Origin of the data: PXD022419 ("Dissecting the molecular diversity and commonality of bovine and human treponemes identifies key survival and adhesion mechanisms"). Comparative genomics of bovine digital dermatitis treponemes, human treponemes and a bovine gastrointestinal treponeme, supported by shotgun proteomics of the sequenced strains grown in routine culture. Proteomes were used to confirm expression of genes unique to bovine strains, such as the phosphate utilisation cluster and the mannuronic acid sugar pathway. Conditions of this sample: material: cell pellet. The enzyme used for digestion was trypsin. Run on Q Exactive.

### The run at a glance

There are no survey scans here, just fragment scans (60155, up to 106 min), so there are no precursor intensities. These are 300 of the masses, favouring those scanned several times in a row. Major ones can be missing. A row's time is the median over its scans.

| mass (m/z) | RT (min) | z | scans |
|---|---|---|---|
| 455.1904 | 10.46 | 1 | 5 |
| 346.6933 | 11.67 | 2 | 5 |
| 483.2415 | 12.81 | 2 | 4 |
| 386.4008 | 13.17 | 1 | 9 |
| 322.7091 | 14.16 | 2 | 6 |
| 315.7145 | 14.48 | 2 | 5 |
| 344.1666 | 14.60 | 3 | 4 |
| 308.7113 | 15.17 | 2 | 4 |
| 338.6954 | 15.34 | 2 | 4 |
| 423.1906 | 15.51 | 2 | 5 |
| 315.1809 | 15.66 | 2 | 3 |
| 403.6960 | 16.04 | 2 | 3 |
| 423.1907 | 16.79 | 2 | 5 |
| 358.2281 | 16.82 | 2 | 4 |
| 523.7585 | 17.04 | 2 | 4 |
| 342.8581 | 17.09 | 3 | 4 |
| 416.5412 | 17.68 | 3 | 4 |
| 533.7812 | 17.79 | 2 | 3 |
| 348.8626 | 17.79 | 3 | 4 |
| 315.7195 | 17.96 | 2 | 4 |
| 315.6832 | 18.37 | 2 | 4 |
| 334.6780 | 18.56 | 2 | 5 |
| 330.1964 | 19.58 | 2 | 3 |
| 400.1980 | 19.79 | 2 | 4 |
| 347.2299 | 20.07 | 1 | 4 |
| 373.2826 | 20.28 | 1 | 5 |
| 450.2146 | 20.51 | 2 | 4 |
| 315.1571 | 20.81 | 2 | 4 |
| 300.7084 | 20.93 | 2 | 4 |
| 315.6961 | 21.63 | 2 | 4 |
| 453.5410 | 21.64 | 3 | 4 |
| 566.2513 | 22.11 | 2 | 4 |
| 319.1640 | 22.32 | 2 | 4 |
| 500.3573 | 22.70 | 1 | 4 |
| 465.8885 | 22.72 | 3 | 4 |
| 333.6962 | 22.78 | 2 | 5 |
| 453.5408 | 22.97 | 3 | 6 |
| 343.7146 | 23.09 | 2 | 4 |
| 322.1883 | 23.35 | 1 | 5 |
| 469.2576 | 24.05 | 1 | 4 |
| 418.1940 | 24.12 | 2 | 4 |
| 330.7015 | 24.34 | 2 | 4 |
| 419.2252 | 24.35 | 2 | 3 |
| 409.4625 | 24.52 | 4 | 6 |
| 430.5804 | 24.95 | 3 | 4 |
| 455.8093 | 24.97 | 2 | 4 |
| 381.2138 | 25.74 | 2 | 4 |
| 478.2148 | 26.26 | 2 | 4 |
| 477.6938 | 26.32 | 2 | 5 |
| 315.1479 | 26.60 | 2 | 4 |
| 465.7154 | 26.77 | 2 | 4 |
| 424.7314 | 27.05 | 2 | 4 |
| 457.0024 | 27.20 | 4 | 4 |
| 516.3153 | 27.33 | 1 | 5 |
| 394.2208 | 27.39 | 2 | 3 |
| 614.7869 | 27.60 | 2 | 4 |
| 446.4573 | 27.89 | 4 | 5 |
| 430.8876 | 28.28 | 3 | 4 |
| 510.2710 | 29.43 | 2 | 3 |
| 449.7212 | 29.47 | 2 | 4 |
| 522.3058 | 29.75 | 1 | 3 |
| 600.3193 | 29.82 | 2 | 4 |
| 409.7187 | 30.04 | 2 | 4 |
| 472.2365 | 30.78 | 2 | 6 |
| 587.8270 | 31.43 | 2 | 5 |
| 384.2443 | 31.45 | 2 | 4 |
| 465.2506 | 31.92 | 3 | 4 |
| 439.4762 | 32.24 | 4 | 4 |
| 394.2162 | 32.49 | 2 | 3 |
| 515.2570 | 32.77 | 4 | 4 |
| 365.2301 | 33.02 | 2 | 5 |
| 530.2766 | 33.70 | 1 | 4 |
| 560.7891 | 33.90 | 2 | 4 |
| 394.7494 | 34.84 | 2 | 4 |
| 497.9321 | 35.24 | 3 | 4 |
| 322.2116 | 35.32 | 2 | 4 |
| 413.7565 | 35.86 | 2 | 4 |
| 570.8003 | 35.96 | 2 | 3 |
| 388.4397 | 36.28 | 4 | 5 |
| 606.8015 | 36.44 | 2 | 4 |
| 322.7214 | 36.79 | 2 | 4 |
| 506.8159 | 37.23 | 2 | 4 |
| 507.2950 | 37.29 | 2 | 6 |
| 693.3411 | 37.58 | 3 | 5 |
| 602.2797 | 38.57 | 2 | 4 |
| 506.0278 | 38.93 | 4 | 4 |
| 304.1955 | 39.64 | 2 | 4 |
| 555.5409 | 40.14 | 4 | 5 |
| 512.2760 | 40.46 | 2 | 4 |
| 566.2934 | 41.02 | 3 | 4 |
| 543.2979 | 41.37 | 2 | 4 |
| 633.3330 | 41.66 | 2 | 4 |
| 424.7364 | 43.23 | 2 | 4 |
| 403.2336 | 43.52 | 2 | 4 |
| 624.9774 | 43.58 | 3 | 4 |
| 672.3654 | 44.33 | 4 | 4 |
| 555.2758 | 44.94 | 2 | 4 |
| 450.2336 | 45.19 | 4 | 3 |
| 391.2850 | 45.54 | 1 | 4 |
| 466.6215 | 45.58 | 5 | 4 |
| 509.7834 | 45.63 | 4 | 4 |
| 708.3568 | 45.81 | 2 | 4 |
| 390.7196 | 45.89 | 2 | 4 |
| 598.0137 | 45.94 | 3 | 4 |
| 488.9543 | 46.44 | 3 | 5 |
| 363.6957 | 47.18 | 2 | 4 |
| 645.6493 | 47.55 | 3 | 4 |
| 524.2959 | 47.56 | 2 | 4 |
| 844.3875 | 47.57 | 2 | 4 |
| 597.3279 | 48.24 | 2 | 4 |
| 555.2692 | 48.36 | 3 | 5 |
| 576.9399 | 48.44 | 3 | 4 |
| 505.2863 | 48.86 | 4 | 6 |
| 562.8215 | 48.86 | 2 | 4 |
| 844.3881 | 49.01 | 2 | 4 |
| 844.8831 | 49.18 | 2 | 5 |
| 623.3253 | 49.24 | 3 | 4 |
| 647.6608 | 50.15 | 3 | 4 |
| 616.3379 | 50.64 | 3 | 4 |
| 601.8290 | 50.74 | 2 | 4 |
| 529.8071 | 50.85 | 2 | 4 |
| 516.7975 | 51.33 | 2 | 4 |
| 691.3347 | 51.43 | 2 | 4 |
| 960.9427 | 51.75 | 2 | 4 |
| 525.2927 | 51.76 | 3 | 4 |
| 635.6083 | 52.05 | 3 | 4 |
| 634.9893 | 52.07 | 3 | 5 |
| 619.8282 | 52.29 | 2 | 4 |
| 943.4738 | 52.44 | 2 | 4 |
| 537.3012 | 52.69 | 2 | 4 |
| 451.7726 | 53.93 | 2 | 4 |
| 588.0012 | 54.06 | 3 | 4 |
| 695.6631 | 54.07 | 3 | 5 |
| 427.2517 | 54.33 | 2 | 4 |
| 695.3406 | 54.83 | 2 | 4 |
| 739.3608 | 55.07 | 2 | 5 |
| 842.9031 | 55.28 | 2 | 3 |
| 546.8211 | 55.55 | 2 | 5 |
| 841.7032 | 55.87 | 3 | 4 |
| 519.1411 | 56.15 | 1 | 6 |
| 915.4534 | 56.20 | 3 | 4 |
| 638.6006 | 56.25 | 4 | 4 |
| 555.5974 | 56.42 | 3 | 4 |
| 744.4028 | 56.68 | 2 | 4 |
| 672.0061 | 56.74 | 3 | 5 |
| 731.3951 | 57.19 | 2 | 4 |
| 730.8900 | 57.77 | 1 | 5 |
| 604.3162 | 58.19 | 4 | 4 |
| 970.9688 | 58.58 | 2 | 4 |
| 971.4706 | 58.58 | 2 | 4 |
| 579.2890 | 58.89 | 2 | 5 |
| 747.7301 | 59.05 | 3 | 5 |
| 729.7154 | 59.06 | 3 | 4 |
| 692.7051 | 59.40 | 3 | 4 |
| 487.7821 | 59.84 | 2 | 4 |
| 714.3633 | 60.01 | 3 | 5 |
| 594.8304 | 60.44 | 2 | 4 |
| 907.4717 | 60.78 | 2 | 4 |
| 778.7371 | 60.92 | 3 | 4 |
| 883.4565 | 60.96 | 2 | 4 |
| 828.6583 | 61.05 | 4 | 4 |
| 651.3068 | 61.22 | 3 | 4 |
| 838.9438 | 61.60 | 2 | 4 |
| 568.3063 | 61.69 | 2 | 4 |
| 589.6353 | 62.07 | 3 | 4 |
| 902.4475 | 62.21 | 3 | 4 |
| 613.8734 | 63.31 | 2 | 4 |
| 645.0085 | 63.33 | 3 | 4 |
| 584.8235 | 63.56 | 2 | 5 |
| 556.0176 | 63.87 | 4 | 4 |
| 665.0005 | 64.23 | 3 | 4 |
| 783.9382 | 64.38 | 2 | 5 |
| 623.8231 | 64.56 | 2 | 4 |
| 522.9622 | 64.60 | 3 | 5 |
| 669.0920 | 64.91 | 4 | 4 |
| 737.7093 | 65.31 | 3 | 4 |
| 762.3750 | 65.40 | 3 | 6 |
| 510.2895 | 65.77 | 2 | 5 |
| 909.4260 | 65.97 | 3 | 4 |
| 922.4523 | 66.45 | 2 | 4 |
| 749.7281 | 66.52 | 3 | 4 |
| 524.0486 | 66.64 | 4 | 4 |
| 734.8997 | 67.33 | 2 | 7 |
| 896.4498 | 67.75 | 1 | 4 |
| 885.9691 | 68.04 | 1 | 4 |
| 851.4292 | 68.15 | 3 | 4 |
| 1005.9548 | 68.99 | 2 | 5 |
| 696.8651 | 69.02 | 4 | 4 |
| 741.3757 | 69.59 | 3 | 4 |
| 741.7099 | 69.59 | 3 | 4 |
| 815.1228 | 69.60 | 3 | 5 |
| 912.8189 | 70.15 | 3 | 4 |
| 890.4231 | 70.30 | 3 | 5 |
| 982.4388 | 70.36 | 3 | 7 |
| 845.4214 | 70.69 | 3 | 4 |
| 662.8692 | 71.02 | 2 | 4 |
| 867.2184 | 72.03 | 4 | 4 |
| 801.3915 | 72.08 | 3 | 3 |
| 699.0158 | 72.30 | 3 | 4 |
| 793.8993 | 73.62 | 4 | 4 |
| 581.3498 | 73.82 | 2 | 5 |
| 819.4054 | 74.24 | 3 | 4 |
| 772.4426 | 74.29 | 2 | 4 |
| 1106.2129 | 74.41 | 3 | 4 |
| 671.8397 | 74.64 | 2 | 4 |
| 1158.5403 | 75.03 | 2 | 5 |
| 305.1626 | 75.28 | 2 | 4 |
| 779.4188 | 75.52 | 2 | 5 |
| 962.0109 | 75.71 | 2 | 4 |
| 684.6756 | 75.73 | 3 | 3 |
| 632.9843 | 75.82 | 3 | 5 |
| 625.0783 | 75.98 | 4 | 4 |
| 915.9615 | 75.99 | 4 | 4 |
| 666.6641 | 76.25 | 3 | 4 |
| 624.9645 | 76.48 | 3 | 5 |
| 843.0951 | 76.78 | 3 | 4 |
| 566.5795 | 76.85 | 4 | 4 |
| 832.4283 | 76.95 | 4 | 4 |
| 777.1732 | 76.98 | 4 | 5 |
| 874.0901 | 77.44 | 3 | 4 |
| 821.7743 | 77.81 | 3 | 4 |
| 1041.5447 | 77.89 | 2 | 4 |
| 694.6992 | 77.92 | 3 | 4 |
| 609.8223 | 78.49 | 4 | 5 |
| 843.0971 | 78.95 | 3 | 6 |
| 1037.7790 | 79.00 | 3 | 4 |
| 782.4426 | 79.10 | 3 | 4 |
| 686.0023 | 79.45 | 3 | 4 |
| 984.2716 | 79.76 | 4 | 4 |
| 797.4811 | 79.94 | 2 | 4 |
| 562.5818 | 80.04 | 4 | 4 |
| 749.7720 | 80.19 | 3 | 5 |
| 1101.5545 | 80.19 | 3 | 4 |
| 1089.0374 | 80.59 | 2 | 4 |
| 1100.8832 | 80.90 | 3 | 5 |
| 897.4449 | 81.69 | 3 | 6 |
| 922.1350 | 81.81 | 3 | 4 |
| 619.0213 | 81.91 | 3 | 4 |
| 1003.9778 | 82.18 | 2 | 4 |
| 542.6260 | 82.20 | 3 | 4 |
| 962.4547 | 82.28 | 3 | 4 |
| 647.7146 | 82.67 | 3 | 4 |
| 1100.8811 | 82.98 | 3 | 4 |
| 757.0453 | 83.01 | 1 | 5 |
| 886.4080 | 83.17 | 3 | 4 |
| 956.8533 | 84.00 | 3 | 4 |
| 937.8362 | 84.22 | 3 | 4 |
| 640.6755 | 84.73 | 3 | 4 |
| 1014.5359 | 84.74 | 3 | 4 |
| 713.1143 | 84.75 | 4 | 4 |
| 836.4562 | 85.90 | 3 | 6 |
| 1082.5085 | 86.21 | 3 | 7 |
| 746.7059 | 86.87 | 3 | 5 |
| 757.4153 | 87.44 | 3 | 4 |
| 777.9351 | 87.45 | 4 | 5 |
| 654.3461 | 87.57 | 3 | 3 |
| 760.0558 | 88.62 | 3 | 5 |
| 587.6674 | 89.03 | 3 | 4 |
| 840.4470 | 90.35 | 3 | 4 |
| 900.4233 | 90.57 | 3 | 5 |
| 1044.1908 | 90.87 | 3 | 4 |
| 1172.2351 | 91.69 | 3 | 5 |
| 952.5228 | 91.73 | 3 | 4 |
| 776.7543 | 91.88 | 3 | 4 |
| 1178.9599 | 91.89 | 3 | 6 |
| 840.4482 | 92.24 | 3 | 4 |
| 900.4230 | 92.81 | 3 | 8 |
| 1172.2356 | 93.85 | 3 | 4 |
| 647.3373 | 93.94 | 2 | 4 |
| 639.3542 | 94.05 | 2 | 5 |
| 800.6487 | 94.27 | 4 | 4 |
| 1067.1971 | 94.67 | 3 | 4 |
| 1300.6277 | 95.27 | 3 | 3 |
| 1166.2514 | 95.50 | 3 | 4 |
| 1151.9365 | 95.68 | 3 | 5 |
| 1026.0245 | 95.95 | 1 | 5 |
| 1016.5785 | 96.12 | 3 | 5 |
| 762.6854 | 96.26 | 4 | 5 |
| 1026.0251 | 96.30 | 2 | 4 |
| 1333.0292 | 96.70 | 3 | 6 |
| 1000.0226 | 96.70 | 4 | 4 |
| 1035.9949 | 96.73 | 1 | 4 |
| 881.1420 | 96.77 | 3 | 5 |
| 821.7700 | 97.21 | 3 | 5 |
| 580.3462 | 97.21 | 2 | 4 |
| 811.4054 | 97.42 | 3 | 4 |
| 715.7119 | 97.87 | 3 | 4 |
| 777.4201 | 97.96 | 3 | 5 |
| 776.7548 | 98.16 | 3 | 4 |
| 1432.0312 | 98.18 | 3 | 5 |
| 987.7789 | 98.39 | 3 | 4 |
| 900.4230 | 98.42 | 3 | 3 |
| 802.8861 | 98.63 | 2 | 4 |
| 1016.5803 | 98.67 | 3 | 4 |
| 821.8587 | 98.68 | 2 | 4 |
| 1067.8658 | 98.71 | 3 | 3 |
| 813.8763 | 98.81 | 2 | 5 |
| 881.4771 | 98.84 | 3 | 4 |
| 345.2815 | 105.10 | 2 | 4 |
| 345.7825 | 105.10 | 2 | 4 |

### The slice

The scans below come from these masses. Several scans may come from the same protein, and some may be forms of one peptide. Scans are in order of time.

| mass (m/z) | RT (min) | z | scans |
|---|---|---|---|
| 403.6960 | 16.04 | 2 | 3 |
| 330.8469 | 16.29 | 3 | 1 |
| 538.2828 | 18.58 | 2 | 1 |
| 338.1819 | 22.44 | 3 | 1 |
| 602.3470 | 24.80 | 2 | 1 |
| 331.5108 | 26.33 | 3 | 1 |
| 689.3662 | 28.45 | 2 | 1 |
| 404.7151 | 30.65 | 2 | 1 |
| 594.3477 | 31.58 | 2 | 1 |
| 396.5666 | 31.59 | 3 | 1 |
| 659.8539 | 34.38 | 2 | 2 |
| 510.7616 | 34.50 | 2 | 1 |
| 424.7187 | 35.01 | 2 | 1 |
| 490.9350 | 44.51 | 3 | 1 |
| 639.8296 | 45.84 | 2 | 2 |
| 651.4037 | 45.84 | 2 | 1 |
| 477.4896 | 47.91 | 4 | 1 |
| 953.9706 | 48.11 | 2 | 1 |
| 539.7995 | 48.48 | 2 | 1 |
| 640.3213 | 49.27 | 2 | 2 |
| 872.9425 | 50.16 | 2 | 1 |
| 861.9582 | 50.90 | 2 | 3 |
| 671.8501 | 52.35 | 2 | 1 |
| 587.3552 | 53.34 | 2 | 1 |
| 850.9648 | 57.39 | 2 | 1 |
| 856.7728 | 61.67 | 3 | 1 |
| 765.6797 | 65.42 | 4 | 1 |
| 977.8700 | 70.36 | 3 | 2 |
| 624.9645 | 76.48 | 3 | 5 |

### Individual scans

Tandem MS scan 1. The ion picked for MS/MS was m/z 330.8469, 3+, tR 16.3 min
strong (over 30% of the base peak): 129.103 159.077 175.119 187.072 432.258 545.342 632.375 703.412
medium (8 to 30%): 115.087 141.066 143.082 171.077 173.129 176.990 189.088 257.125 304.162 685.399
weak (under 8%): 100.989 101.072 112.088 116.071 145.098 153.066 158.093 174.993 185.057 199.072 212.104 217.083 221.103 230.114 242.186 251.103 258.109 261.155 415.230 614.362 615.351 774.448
Assigned peaks:
- y1, 175.119
- y2, 304.162
- y3, 432.258
- y4, 545.342
- y5, 632.375
- y6, 703.412
- y7, 774.448
- b2, 217.083
- y1-17, 158.093
- y3-17, 415.230
- y5-18, 614.362
- y5-17, 615.351
- y6-18, 685.399
- b2-18, 199.072
- a2, 189.088
- int AA-28, 115.087
- int AS-18, 141.066
- int AA, 143.082
- int AS, 159.077
- int DA, 187.072
- int AAS-18, 212.104
- int AAS, 230.114
- int LK, 242.186
- int DAA, 258.109
- imm. R-17, 112.088
Suggested sequence: TDAASLKER - 0.99

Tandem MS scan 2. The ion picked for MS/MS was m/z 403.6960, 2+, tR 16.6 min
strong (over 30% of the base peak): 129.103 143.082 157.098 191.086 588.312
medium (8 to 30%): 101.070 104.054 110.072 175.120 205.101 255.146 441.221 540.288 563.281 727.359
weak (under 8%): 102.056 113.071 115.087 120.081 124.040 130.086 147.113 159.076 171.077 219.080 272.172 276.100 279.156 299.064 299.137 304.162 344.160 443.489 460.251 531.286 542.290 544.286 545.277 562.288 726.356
Assigned peaks:
- y1, 175.120
- y2, 272.172
- y4, 460.251
- y5, 531.286
- y6, 588.312
- b2, 219.080
- b3, 276.100
- y2-17, 255.146
- a2, 191.086
- imm. M, 104.054
Suggested sequence: SMGASTPR - 0.99

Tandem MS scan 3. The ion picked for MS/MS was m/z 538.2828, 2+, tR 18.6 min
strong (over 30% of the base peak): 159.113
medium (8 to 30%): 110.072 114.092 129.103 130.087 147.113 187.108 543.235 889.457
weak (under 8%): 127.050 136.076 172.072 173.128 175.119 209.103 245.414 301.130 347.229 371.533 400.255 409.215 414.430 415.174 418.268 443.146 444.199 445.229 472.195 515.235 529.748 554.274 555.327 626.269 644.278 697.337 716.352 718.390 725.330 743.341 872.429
Assigned peaks:
- y1, 147.113
- y3, 347.229
- y4, 418.268
- y5, 555.327
- y6, 718.390
- y8, 889.457
- y8^2+, 445.229
- b2, 187.108
- y1-18, 129.103
- y1-17, 130.087
- y4-18, 400.255
- y8-17, 872.429
- a2, 159.113
- int GN, 172.072
- int HA, 209.103
- int YH, 301.130
- int NYH, 415.174
- int GNYH, 472.195
- imm. H, 110.072
- imm. Y, 136.076
Suggested sequence: SVGNYHATVK - 0.99

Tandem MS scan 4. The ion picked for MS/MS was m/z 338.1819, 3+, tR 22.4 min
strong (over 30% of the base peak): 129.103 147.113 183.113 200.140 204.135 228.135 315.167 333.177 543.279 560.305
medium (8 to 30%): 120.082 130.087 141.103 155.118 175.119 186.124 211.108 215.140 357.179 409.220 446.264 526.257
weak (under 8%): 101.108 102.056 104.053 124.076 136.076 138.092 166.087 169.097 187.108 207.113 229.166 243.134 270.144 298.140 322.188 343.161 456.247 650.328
Assigned peaks: none
Suggested sequence: no peptide assigned

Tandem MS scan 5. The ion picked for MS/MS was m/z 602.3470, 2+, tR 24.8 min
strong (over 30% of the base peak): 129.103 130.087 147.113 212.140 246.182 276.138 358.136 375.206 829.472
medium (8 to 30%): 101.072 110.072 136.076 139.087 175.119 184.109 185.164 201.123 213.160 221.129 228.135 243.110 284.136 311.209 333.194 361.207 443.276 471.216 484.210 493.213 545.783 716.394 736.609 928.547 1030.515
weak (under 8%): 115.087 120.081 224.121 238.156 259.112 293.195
Assigned peaks:
- y1, 147.113
- y2, 246.182
- y3, 361.207
- y6, 716.394
- y7, 829.472
- y8, 928.547
- b2, 276.138
- b3, 375.206
- y1-18, 129.103
- y1-17, 130.087
- b2-64, 212.140
- b2-17, 259.112
- b3-64, 311.209
- int NQD, 358.136
- int LNQD, 471.216
- imm. Q, 101.072
Suggested sequence: M(+15.99)KVILNQDVK - 0.99

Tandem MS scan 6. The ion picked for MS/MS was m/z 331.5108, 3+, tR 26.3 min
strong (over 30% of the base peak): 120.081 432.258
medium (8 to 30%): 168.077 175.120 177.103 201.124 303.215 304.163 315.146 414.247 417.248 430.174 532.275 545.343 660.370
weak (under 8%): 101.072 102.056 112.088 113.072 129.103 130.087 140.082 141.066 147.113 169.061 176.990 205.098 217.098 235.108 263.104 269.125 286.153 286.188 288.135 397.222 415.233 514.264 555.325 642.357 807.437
Assigned peaks:
- y1, 147.113
- y2, 303.215
- y3, 432.258
- y4, 545.343
- y5, 660.370
- y6, 807.437
- y1-18, 129.103
- y1-17, 130.087
- y2-17, 286.188
- y3-18, 414.247
- y3-17, 415.233
- y5-18, 642.357
- b2-18, 168.077
- b2-17, 169.061
- b3-18, 315.146
- b4-18, 430.174
- a1, 101.072
- int GF-28, 177.103
- int GF, 205.098
- int FD-28, 235.108
- int FD, 263.104
- int ER, 286.153
- int DIER, 514.264
- imm. E, 102.056
- imm. R-17, 112.088
- imm. F, 120.081
Suggested sequence: QGFDIERK - 0.99

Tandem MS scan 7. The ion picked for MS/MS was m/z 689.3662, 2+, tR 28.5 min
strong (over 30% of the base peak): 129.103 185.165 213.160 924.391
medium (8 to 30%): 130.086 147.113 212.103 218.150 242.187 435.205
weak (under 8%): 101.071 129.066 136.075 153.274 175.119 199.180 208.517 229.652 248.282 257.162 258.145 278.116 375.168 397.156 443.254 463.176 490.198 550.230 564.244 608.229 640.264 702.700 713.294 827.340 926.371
Assigned peaks:
- y1, 147.113
- y2, 218.150
- y4, 435.205
- y5, 550.230
- y6, 713.294
- y7, 827.340
- y8, 924.391
- b2, 213.160
- y1-18, 129.103
- y1-17, 130.086
- a2, 185.165
- int PN, 212.103
- int IK, 242.187
- int NY, 278.116
- int PNY, 375.168
- int PNYD, 490.198
- imm. Y, 136.075
Suggested sequence: VIIKPNYDGC(+57.02)AK - 0.99

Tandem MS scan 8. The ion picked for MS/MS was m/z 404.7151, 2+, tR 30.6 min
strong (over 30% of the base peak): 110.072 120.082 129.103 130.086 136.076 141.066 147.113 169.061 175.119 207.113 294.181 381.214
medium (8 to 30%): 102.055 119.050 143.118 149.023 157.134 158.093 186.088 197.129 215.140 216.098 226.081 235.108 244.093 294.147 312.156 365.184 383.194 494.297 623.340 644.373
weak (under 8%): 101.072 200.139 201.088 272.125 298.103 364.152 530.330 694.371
Assigned peaks:
- y1, 147.113
- y2, 294.181
- y3, 381.214
- y4, 494.297
- y5, 623.340
- b2, 186.088
- y1-18, 129.103
- y1-17, 130.086
- b2-17, 169.061
- b3-17, 298.103
- a2, 158.093
- int SF-28, 207.113
- int NE-28, 216.098
- int NE-18, 226.081
- int SF, 235.108
- int NE, 244.093
- imm. E, 102.055
- imm. F, 120.082
Suggested sequence: ANEISFK - 0.99

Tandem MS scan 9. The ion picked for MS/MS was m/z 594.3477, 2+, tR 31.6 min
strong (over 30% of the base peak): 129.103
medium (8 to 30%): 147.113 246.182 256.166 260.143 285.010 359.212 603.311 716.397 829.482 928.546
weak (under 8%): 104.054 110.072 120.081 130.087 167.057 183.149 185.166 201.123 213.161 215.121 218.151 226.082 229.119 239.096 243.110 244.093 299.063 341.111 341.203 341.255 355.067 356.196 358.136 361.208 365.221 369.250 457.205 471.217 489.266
Relative to scan 5, the neutral mass is about 16.00 Da lighter. Shared peaks include that scan's y1, y2, y3, y6, y7 and y8. Shifted by that mass: scan 5's b2 to 260.143, b3 to 359.212.
Assigned peaks:
- y1, 147.113
- y2, 246.182
- y3, 361.208
- y4, 489.266
- y5, 603.311
- y6, 716.397
- y7, 829.482
- y8, 928.546
- b2, 260.143
- b3, 359.212
- y1-18, 129.103
- y1-17, 130.087
- b3-18, 341.203
- int KVI, 341.255
- int LNQ, 356.196
- int NQD, 358.136
- int NQDV, 457.205
- imm. M, 104.054
Suggested sequence: MKVILNQDVK - 0.99

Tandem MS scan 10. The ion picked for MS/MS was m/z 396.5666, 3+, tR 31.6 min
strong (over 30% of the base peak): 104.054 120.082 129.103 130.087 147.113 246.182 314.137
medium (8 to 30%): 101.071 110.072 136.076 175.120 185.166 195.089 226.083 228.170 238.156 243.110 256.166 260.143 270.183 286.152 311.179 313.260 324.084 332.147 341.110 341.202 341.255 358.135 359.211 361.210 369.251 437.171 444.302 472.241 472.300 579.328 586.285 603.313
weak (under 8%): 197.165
Same neutral mass as scan 9, at another charge and at about the same time. The peaks in common include that scan's b2, b3, y1, y2, y3 and y5.
Assigned peaks:
- y1, 147.113
- y2, 246.182
- y3, 361.210
- y5, 603.313
- b2, 260.143
- b3, 359.211
- b4, 472.300
- y1-18, 129.103
- y1-17, 130.087
- y2-18, 228.170
- y4-17, 472.241
- y5-17, 586.285
- b3-18, 341.202
- a4, 444.302
- int KVI, 341.255
- int NQD, 358.135
- imm. Q, 101.071
- imm. M, 104.054
Suggested sequence: MKVILNQDVK - 0.99

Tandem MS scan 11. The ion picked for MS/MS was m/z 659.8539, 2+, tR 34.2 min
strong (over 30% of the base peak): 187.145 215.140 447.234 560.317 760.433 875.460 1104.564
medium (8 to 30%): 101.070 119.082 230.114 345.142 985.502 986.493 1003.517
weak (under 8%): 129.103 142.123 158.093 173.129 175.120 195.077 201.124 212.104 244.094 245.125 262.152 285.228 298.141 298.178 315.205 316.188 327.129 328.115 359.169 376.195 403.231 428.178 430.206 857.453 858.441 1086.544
Assigned peaks:
- y1, 175.120
- y2, 262.152
- y3, 376.195
- y4, 447.234
- y5, 560.317
- y7, 760.433
- y8, 875.460
- y9, 1003.517
- y10, 1104.564
- b2, 215.140
- b3, 316.188
- y1-17, 158.093
- y2-17, 245.125
- y3-17, 359.169
- y4-17, 430.206
- y8-18, 857.453
- y8-17, 858.441
- y9-18, 985.502
- y9-17, 986.493
- b3-18, 298.178
- a2, 187.145
- int TV-28, 173.129
- int TV, 201.124
- int TQ-18, 212.104
- int TQ, 230.114
- int QD, 244.094
- int TQD-18, 327.129
- int TQD, 345.142
- imm. Q, 101.070
Suggested sequence: TLTQDTVIANSR - 0.99

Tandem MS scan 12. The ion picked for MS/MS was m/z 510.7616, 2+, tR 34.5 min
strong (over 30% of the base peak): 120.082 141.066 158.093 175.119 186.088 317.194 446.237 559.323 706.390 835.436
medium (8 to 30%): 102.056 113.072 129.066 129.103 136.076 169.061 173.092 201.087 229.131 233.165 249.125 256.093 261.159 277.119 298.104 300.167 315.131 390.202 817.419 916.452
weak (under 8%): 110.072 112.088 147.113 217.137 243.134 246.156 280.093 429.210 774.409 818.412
Assigned peaks:
- y1, 175.119
- y2, 246.156
- y3, 317.194
- y4, 446.237
- y5, 559.323
- y6, 706.390
- y7, 835.436
- b2, 186.088
- b3, 315.131
- y2-17, 229.131
- y3-17, 300.167
- y4-17, 429.210
- y7-18, 817.419
- y7-17, 818.412
- b2-17, 169.061
- b3-17, 298.104
- a2, 158.093
- int AE-28, 173.092
- int AE, 201.087
- int FI-28, 233.165
- int IE, 243.134
- int EF-28, 249.125
- int FI, 261.159
- int EF, 277.119
- int EFI, 390.202
- imm. E, 102.056
- imm. R-17, 112.088
- imm. F, 120.082
Suggested sequence: NAEFIEAAR - 0.99

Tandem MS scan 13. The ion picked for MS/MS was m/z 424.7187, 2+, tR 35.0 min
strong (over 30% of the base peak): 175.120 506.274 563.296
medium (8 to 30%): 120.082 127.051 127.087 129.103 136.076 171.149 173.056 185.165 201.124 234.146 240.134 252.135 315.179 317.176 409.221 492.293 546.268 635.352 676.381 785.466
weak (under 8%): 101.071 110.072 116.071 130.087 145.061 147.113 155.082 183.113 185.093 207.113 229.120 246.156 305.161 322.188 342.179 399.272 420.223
Assigned peaks:
- y1, 175.120
- y2, 322.188
- y3, 409.221
- y4, 506.274
- y5, 563.296
- y6, 676.381
- b2, 173.056
- y2-17, 305.161
- y5-17, 546.268
- a2, 145.061
- int GP-28, 127.087
- int GP, 155.082
- int PS, 185.093
- int DL-28, 201.124
- int DL, 229.120
- imm. F, 120.082
Suggested sequence: GDLGPSFR - 0.99

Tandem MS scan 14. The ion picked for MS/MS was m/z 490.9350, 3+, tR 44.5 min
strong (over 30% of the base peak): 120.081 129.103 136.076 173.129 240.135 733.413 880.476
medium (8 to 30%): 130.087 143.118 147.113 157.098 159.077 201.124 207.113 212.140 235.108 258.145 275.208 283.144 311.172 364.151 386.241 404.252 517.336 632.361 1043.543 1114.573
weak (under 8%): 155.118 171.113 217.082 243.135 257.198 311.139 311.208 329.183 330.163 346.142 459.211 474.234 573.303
Assigned peaks:
- y1, 147.113
- y2, 275.208
- y3, 404.252
- y4, 517.336
- y5, 632.361
- y6, 733.413
- y7, 880.476
- y8, 1043.543
- y9, 1114.573
- b2, 157.098
- b3, 258.145
- y1-17, 130.087
- y2-18, 257.198
- y3-18, 386.241
- b3-18, 240.135
- b6-18, 573.303
- a2, 129.103
- int VA-28, 143.118
- int GT, 159.077
- int VA, 171.113
- int TV-28, 173.129
- int TV, 201.124
- int AY-28, 207.113
- int TD, 217.082
- int AY, 235.108
- int IE, 243.135
- int YF-28, 283.144
- int YF, 311.139
- int GTVA, 329.183
- int FTD-18, 346.142
- int FTD, 364.151
- int TDIE, 459.211
- imm. F, 120.081
- imm. Y, 136.076
Suggested sequence: VGTVAYFTDIEKK - 0.99

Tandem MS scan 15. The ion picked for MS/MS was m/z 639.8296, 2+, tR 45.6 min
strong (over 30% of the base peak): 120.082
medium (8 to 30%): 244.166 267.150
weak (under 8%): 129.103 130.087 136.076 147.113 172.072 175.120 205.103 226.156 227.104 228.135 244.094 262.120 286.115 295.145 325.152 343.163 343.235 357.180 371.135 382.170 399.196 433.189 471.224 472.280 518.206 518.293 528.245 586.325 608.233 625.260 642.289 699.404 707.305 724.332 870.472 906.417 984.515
Assigned peaks:
- y1, 147.113
- y2, 244.166
- y3, 343.235
- y4, 472.280
- y5, 586.325
- y6, 699.404
- y8, 870.472
- y9, 984.515
- b2, 295.145
- y1-18, 129.103
- y1-17, 130.087
- y2-18, 226.156
- a2, 267.150
- int NG, 172.072
- int NL, 228.135
- int NE, 244.094
- int FN, 262.120
- int NGN, 286.115
- int NEV-18, 325.152
- int NEV, 343.163
- int LNE, 357.180
- int NLNE, 471.224
- imm. F, 120.082
Suggested sequence: FFNGNLNEVPK - 0.99

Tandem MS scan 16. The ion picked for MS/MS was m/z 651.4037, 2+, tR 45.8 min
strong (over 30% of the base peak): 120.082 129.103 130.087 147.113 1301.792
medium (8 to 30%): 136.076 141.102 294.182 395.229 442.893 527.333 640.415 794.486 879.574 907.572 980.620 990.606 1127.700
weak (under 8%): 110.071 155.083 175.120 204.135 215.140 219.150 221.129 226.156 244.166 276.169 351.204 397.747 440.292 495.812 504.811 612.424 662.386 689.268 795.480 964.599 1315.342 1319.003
Assigned peaks:
- y1, 147.113
- y2, 294.182
- y3, 395.229
- y6, 662.386
- b4, 527.333
- b5, 640.415
- b7, 794.486
- b7^2+, 397.747
- b8, 907.572
- b9^2+, 504.811
- y1-18, 129.103
- y1-17, 130.087
- y2-18, 276.169
- b9-18, 990.606
- b9-18^2+, 495.812
- a8, 879.574
- p, 1301.792
- int PG, 155.083
- int LT, 215.140
- imm. F, 120.082
Suggested sequence: KRIEIPGLTFK - 0.90; alternatively KRIELPGLTFK - 0.10
These differ only by I and L, which have the same mass.

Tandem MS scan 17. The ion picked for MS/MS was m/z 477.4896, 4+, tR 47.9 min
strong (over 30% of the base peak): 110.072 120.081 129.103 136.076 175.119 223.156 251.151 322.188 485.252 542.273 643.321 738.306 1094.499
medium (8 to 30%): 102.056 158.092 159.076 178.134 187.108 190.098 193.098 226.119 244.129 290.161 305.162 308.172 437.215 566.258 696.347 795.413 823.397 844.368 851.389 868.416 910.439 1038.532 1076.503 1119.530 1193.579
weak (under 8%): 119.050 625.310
Assigned peaks:
- y1, 175.119
- y2, 322.188
- y3, 485.252
- y4, 542.273
- y5, 643.321
- b2, 251.151
- b3, 308.172
- b4, 437.215
- b5, 566.258
- b7, 738.306
- b8, 851.389
- b11, 1193.579
- y1-17, 158.092
- y2-17, 305.162
- y5-18, 625.310
- y6-18, 696.347
- y7-18, 795.413
- y8-18, 910.439
- y9-18, 1038.532
- b3-18, 290.161
- b10-18, 1076.503
- a2, 223.156
- a8, 823.397
- int TG, 159.076
- int KD, 244.129
- imm. E, 102.056
- imm. H, 110.072
- imm. F, 120.081
- imm. Y, 136.076
Suggested sequence: HLGEEGDIKDVATGYFR - 0.99

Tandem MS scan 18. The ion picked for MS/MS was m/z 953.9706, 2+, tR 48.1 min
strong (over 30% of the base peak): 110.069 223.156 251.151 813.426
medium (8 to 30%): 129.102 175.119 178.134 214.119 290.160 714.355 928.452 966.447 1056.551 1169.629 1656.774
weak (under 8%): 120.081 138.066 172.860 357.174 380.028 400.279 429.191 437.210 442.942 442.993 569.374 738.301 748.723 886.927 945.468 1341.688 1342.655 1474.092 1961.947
The same neutral mass as scan 17, at another charge and at about the same time. Recurring here: scan 17's b2, b4, b7 and y1.
Assigned peaks:
- y1, 175.119
- y6, 714.355
- y7, 813.426
- y8, 928.452
- y9, 1056.551
- y10, 1169.629
- y12, 1341.688
- y15, 1656.774
- b2, 251.151
- b4, 437.210
- b7, 738.301
- b3-18, 290.160
- a2, 223.156
- p-17^2+, 945.468
- imm. H, 110.069
- imm. F, 120.081
Suggested sequence: HLGEEGDIKDVATGYFR - 0.99

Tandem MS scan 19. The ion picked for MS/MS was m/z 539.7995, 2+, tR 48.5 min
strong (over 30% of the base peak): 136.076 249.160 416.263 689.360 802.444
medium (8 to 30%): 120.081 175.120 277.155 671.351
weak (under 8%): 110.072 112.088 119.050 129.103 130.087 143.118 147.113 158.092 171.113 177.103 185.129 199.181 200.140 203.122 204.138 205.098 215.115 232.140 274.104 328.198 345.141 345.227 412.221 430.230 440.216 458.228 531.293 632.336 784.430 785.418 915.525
Assigned peaks:
- y1, 175.120
- y2, 232.140
- y3, 345.227
- y4, 416.263
- y5, 531.293
- y6, 632.336
- y7, 689.360
- y8, 802.444
- y9, 915.525
- b2, 277.155
- y1-17, 158.092
- y2-17, 215.115
- y3-17, 328.198
- y7-18, 671.351
- y8-18, 784.430
- y8-17, 785.418
- a2, 249.160
- int LG-28, 143.118
- int LG, 171.113
- int AL, 185.129
- int GTD, 274.104
- int GTDA, 345.141
- imm. R-17, 112.088
- imm. Y, 136.076
Suggested sequence: YILGTDALGR - 0.50; alternatively YLLGTDALGR - 0.50
These differ only by I and L, which have the same mass.

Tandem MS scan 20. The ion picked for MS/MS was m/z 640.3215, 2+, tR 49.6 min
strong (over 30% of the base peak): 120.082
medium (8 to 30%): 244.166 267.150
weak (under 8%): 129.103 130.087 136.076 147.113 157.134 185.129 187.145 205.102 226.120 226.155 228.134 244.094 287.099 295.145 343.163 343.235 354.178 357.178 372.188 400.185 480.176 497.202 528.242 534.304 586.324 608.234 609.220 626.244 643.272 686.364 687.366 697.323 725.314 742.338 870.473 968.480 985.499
Against scan 15, this peptide measures about 0.98 Da heavier. The peaks in common include scan 15's b2, y1, y2, y3, y5 and y8. Shifted by that mass: that scan's y9 to 985.499.
Assigned peaks:
- y1, 147.113
- y2, 244.166
- y3, 343.235
- y5, 586.324
- y8, 870.473
- y9, 985.499
- b2, 295.145
- y1-18, 129.103
- y1-17, 130.087
- y2-18, 226.155
- y9-17, 968.480
- a2, 267.150
- int NL, 228.134
- int NE, 244.094
- int N(+0.98)GN, 287.099
- int NEV, 343.163
- int LNE, 357.178
- int N(+0.98)GNL, 400.185
- imm. F, 120.082
Suggested sequence: FFN(+0.98)GNLNEVPK - 0.98

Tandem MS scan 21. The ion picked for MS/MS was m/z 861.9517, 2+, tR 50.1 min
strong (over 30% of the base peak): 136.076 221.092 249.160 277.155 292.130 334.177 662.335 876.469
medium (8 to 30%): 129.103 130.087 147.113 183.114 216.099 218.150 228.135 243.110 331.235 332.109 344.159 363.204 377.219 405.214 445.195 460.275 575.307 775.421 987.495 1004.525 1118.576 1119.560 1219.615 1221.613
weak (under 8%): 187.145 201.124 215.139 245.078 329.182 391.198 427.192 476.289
Assigned peaks:
- y1, 147.113
- y2, 218.150
- y3, 331.235
- y4, 460.275
- y5, 575.307
- y6, 662.335
- y7, 775.421
- y8, 876.469
- y9, 1004.525
- y10, 1118.576
- y11, 1219.615
- b2, 277.155
- b3, 334.177
- b4, 405.214
- y1-18, 129.103
- y1-17, 130.087
- y2-17, 201.124
- y9-17, 987.495
- a2, 249.160
- a4, 377.219
- int TL-28, 187.145
- int TL, 215.139
- int TN, 216.099
- int YG, 221.092
- int GAV, 228.135
- int NQ, 243.110
- int DE, 245.078
- int YGA, 292.130
- int GAVT, 329.182
- int SDE, 332.109
- int TNQ, 344.159
- int YGAV, 391.198
- int LSDE, 445.195
- imm. Y, 136.076
Suggested sequence: LYGAVTNQTLSDELAK - 0.99

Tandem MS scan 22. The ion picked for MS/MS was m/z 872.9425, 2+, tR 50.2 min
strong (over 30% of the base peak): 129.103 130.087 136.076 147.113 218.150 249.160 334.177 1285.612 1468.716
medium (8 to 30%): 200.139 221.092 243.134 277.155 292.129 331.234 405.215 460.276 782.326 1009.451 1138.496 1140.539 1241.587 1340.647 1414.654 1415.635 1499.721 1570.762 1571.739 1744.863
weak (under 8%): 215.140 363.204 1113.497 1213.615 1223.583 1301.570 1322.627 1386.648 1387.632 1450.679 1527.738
Against scan 21, the neutral mass is about 21.98 Da heavier. Shared peaks include that scan's b2, b3, b4, y1, y2, y3 and y4. Moved by the same mass: scan 21's y10 to 1140.539, y11 to 1241.587.
Assigned peaks:
- y1, 147.113
- y2, 218.150
- y3, 331.234
- y4, 460.276
- y10, 1140.539
- y11, 1241.587
- y12, 1340.647
- y14, 1468.716
- b2, 277.155
- b3, 334.177
- b4, 405.215
- b12, 1285.612
- b13, 1414.654
- b14, 1527.738
- y1-18, 129.103
- y1-17, 130.087
- y2-18, 200.139
- y11-18, 1223.583
- a2, 249.160
- a13, 1386.648
- int TL, 215.140
- int YG, 221.092
- int EL, 243.134
- int YGA, 292.129
- imm. Y, 136.076
Suggested sequence: LYGAVTNQTLSDELAK with a sodium ion in place of a proton (+21.982 Da) (unlocalised) - 0.90

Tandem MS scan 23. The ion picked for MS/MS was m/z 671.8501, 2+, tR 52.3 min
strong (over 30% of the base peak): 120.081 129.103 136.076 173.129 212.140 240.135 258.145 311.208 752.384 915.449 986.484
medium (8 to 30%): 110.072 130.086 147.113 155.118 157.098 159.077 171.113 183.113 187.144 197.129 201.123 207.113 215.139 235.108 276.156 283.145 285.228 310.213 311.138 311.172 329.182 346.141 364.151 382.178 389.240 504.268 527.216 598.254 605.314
Compared with scan 14, this peptide measures about 128.10 Da lighter. The peaks in common include scan 14's b2, b3 and y1. Shifted by that mass: scan 14's y3 to 276.156 (y2 here), y4 to 389.240 (y3 here), y5 to 504.268 (y4 here), y6 to 605.314 (y5 here), y7 to 752.384 (y6 here).
Assigned peaks:
- y1, 147.113
- y2, 276.156
- y3, 389.240
- y4, 504.268
- y5, 605.314
- y6, 752.384
- y7, 915.449
- y8, 986.484
- b2, 157.098
- b3, 258.145
- y1-17, 130.086
- b3-18, 240.135
- a2, 129.103
- int GT, 159.077
- int VA, 171.113
- int TV-28, 173.129
- int TV-18, 183.113
- int TV, 201.123
- int AY-28, 207.113
- int AY, 235.108
- int YF-28, 283.145
- int YF, 311.138
- int GTVA, 329.182
- int FTD-18, 346.141
- int FTD, 364.151
- int AYF, 382.178
- int YFTD, 527.216
- imm. F, 120.081
- imm. Y, 136.076
Suggested sequence: VGTVAYFTDIEK - 0.99

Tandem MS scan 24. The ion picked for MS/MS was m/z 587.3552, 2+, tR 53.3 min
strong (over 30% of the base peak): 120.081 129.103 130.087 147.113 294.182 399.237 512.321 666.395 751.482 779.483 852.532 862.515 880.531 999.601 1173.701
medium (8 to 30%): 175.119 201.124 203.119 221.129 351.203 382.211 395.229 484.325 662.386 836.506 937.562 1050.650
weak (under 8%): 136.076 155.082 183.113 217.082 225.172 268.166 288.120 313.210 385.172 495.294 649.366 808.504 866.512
Against scan 16, the neutral mass is about 128.10 Da lighter. The peaks in common include scan 16's y1, y2, y3 and y6. Shifted by that mass: that scan's b4 to 399.237 (b3 here), b5 to 512.321 (b4 here), b7 to 666.395 (b6 here), b8 to 779.483 (b7 here).
Assigned peaks:
- y1, 147.113
- y2, 294.182
- y3, 395.229
- y6, 662.386
- b3, 399.237
- b4, 512.321
- b6, 666.395
- b7, 779.483
- b8, 880.531
- y1-18, 129.103
- y1-17, 130.087
- b3-17, 382.211
- b4-17, 495.294
- b6-17, 649.366
- b8-18, 862.515
- a4, 484.325
- a7, 751.482
- a8, 852.532
- p, 1173.701
- int PG, 155.082
- int IPG, 268.166
- imm. F, 120.081
Suggested sequence: RIEIPGLTFK - 0.90; alternatively RIELPGLTFK - 0.10
These differ only by I and L, which have the same mass.

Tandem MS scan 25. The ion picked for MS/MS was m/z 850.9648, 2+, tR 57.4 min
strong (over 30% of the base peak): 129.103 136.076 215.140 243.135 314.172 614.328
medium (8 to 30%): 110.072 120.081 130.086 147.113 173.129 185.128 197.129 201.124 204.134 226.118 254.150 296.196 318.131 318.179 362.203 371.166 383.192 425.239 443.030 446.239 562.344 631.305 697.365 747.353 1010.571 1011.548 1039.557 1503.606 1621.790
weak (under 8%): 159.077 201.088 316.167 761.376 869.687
Assigned peaks:
- y1, 147.113
- y2, 204.134
- y3, 318.179
- y5, 446.239
- y7, 614.328
- b2, 243.135
- b3, 314.172
- y1-18, 129.103
- y1-17, 130.086
- y8-64, 697.365
- y11-64, 1010.571
- a2, 215.140
- int LS-28, 173.129
- int AL, 185.128
- int EA, 201.088
- int LS, 201.124
- int PAG, 226.118
Suggested sequence: LEALSITIVM(+15.99)PAGANGK - 0.90

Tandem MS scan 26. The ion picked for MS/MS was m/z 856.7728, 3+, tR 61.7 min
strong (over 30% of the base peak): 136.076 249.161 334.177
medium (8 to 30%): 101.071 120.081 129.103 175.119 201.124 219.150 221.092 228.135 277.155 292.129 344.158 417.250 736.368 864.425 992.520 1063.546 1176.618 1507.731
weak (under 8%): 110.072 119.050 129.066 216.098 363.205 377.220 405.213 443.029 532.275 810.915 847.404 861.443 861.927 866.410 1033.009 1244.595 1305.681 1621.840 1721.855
Against scan 21, this peptide measures about 845.41 Da heavier. Shared peaks include scan 21's b2, b3 and b4. Shifted by that mass: scan 21's y1 to 992.520 (y8 here), y2 to 1063.546 (y9 here), y4 to 1305.681 (y11 here), y6 to 1507.731 (y13 here), y8 to 1721.855 (y15 here).
Assigned peaks:
- y1, 175.119
- y3, 417.250
- y4, 532.275
- y6, 736.368
- y7, 864.425
- y8, 992.520
- y9, 1063.546
- y11, 1305.681
- y13, 1507.731
- y14^2+, 810.915
- y15, 1721.855
- y15^2+, 861.443
- y18^2+, 1033.009
- b2, 277.155
- b3, 334.177
- b4, 405.213
- y7-17, 847.404
- a2, 249.161
- a4, 377.220
- int GA, 129.066
- int VT, 201.124
- int TN, 216.098
- int YG, 221.092
- int GAV, 228.135
- int YGA, 292.129
- int TNQ, 344.158
- imm. Q, 101.071
- imm. F, 120.081
- imm. Y, 136.076
Suggested sequence: LYGAVTNQTLSDELAKQGFDIER - 0.99

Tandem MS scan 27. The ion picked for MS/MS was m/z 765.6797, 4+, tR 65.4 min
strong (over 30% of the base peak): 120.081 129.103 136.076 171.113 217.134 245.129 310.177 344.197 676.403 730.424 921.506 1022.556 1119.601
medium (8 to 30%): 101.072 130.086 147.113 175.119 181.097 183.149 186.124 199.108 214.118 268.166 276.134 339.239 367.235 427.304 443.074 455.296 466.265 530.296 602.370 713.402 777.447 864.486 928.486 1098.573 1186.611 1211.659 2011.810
Assigned peaks:
- y1, 147.113
- y2, 310.177
- y4, 466.265
- y6, 676.403
- y7, 777.447
- y8, 864.486
- y9, 921.506
- y10, 1022.556
- y11, 1119.601
- b4, 455.296
- b5, 602.370
- b6, 730.424
- b10, 1186.611
- y1-18, 129.103
- y1-17, 130.086
- b6-17, 713.402
- a4, 427.304
- int LG, 171.113
- int PT-18, 181.097
- int NV-28, 186.124
- int PT, 199.108
- int NV, 214.118
- int PF-28, 217.134
- int PF, 245.129
- int GLP, 268.166
- int FQ, 276.134
- int PFV, 344.197
- int PLGV, 367.235
- int PLGVY, 530.296
- imm. Q, 101.072
- imm. F, 120.081
- imm. Y, 136.076
Suggested sequence: KINVFQPTEEKPFVLGLPTGSTPLGVYK - 0.90

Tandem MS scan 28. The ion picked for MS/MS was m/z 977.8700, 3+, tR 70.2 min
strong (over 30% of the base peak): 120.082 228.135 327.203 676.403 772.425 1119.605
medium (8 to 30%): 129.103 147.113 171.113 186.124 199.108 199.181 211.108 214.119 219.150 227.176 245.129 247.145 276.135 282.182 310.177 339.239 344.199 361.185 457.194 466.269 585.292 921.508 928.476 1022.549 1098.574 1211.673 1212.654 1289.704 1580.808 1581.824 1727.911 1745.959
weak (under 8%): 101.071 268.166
Relative to scan 27, this peptide measures about 128.10 Da lighter. The peaks in common include that scan's y1, y2, y4, y6, y9, y10 and y11. Moved by the same mass: that scan's b4 to 327.203 (b3 here).
Assigned peaks:
- y1, 147.113
- y2, 310.177
- y4, 466.269
- y6, 676.403
- y9, 921.508
- y10, 1022.549
- y11, 1119.605
- y13, 1289.704
- b2, 228.135
- b3, 327.203
- y1-18, 129.103
- b2-17, 211.108
- int LG, 171.113
- int NV-28, 186.124
- int PT, 199.108
- int NV, 214.119
- int VF-28, 219.150
- int PF, 245.129
- int VF, 247.145
- int GLP, 268.166
- int FQ, 276.135
- int PFV, 344.199
- int NVF, 361.185
- int PTEE, 457.194
- int PTEEK, 585.292
- imm. Q, 101.071
- imm. F, 120.082
Suggested sequence: INVFQPTEEKPFVLGLPTGSTPLGVYK - 0.90

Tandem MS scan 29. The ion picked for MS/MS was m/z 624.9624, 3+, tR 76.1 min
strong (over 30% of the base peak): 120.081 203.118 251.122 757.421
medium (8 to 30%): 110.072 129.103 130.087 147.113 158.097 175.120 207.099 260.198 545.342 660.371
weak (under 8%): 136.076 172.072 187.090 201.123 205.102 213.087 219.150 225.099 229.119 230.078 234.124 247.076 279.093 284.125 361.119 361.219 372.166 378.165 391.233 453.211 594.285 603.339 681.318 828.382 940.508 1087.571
Assigned peaks:
- y1, 147.113
- y2, 260.198
- y5, 603.339
- y8, 940.508
- y9, 1087.571
- y1-18, 129.103
- y1-17, 130.087
- a2, 251.122
- int MDN, 361.119
- int FSH, 372.166
- int SHID, 453.211
- imm. H, 110.072
- imm. F, 120.081
Suggested sequence: FMMDNFFSHIDIDLK - 0.90

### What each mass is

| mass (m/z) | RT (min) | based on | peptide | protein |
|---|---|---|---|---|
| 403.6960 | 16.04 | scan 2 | SMGASTPR | Oligopeptide transport system permease protein OppC (A0A0B7GPW9) |
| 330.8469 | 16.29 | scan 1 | TDAASLKER | rplI |
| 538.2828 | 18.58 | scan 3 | SVGNYHATVK | rplI |
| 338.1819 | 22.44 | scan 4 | no label | - |
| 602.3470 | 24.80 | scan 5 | M(+15.99)KVILNQDVK | rplI |
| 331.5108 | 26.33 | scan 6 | QGFDIERK | rplI |
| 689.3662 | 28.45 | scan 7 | VIIKPNYDGC(+57.02)AK | nagB |
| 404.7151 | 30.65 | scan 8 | ANEISFK | nagB |
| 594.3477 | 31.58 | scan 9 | MKVILNQDVK | rplI |
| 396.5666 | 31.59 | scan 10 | MKVILNQDVK | rplI |
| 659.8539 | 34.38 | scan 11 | TLTQDTVIANSR | nagB |
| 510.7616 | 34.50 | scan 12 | NAEFIEAAR | Oligopeptide transport system permease protein OppC (A0A0B7GPW9) |
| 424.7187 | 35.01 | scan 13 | GDLGPSFR | ABC transmembrane type-1 domain-containing protein (A0AA87NQT2) |
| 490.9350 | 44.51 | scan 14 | VGTVAYFTDIEKK | nagB |
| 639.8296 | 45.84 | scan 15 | FFNGNLNEVPK | nagB |
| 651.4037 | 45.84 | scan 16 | KRIEIPGLTFK | rplI |
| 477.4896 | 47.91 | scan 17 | HLGEEGDIKDVATGYFR | rplI |
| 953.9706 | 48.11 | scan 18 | HLGEEGDIKDVATGYFR | rplI |
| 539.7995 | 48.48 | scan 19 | YILGTDALGR (I or L uncertain) | Oligopeptide transport system permease protein OppC (A0A0B7GPW9) |
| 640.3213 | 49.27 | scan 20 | FFN(+0.98)GNLNEVPK | nagB |
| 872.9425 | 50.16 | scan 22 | LYGAVTNQTLSDELAK, carrying a sodium ion in place of a proton (+21.982 Da) at an undetermined site | rplI |
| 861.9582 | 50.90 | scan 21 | LYGAVTNQTLSDELAK | rplI |
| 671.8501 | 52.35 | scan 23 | VGTVAYFTDIEK | nagB |
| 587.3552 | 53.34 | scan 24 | RIEIPGLTFK | rplI |
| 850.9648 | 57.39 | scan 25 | LEALSITIVM(+15.99)PAGANGK | rplI |
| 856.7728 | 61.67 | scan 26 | LYGAVTNQTLSDELAKQGFDIER | rplI |
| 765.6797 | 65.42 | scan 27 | KINVFQPTEEKPFVLGLPTGSTPLGVYK | nagB |
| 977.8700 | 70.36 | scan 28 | INVFQPTEEKPFVLGLPTGSTPLGVYK | nagB |
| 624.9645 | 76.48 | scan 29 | FMMDNFFSHIDIDLK | nagB |

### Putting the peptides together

- Scans 1, 3, 5, 6, 9, 10, 16, 17, 18, 21, 22, 24, 25 and 26: 10 peptides of Large ribosomal subunit protein bL9 (rplI, A0A0B7GV99, Treponema phagedenis). These scans cover residues 1-27 and 63-132 of its 195 residues.
- Scans 2, 12 and 19: 3 peptides of Oligopeptide transport system permease protein OppC (FUT82_11295, A0A0B7GPW9, Treponema phagedenis). These scans cover residues 137-146 and 247-263 of its 360 residues.
- Scans 7, 8, 11, 14, 15, 20, 23, 27, 28 and 29: 9 peptides of Glucosamine-6-phosphate deaminase (nagB, A0A0B7GPS1, Treponema phagedenis). These scans cover residues 3-14, 23-50, 58-64, 88-102, 161-183 and 249-261 of its 264 residues.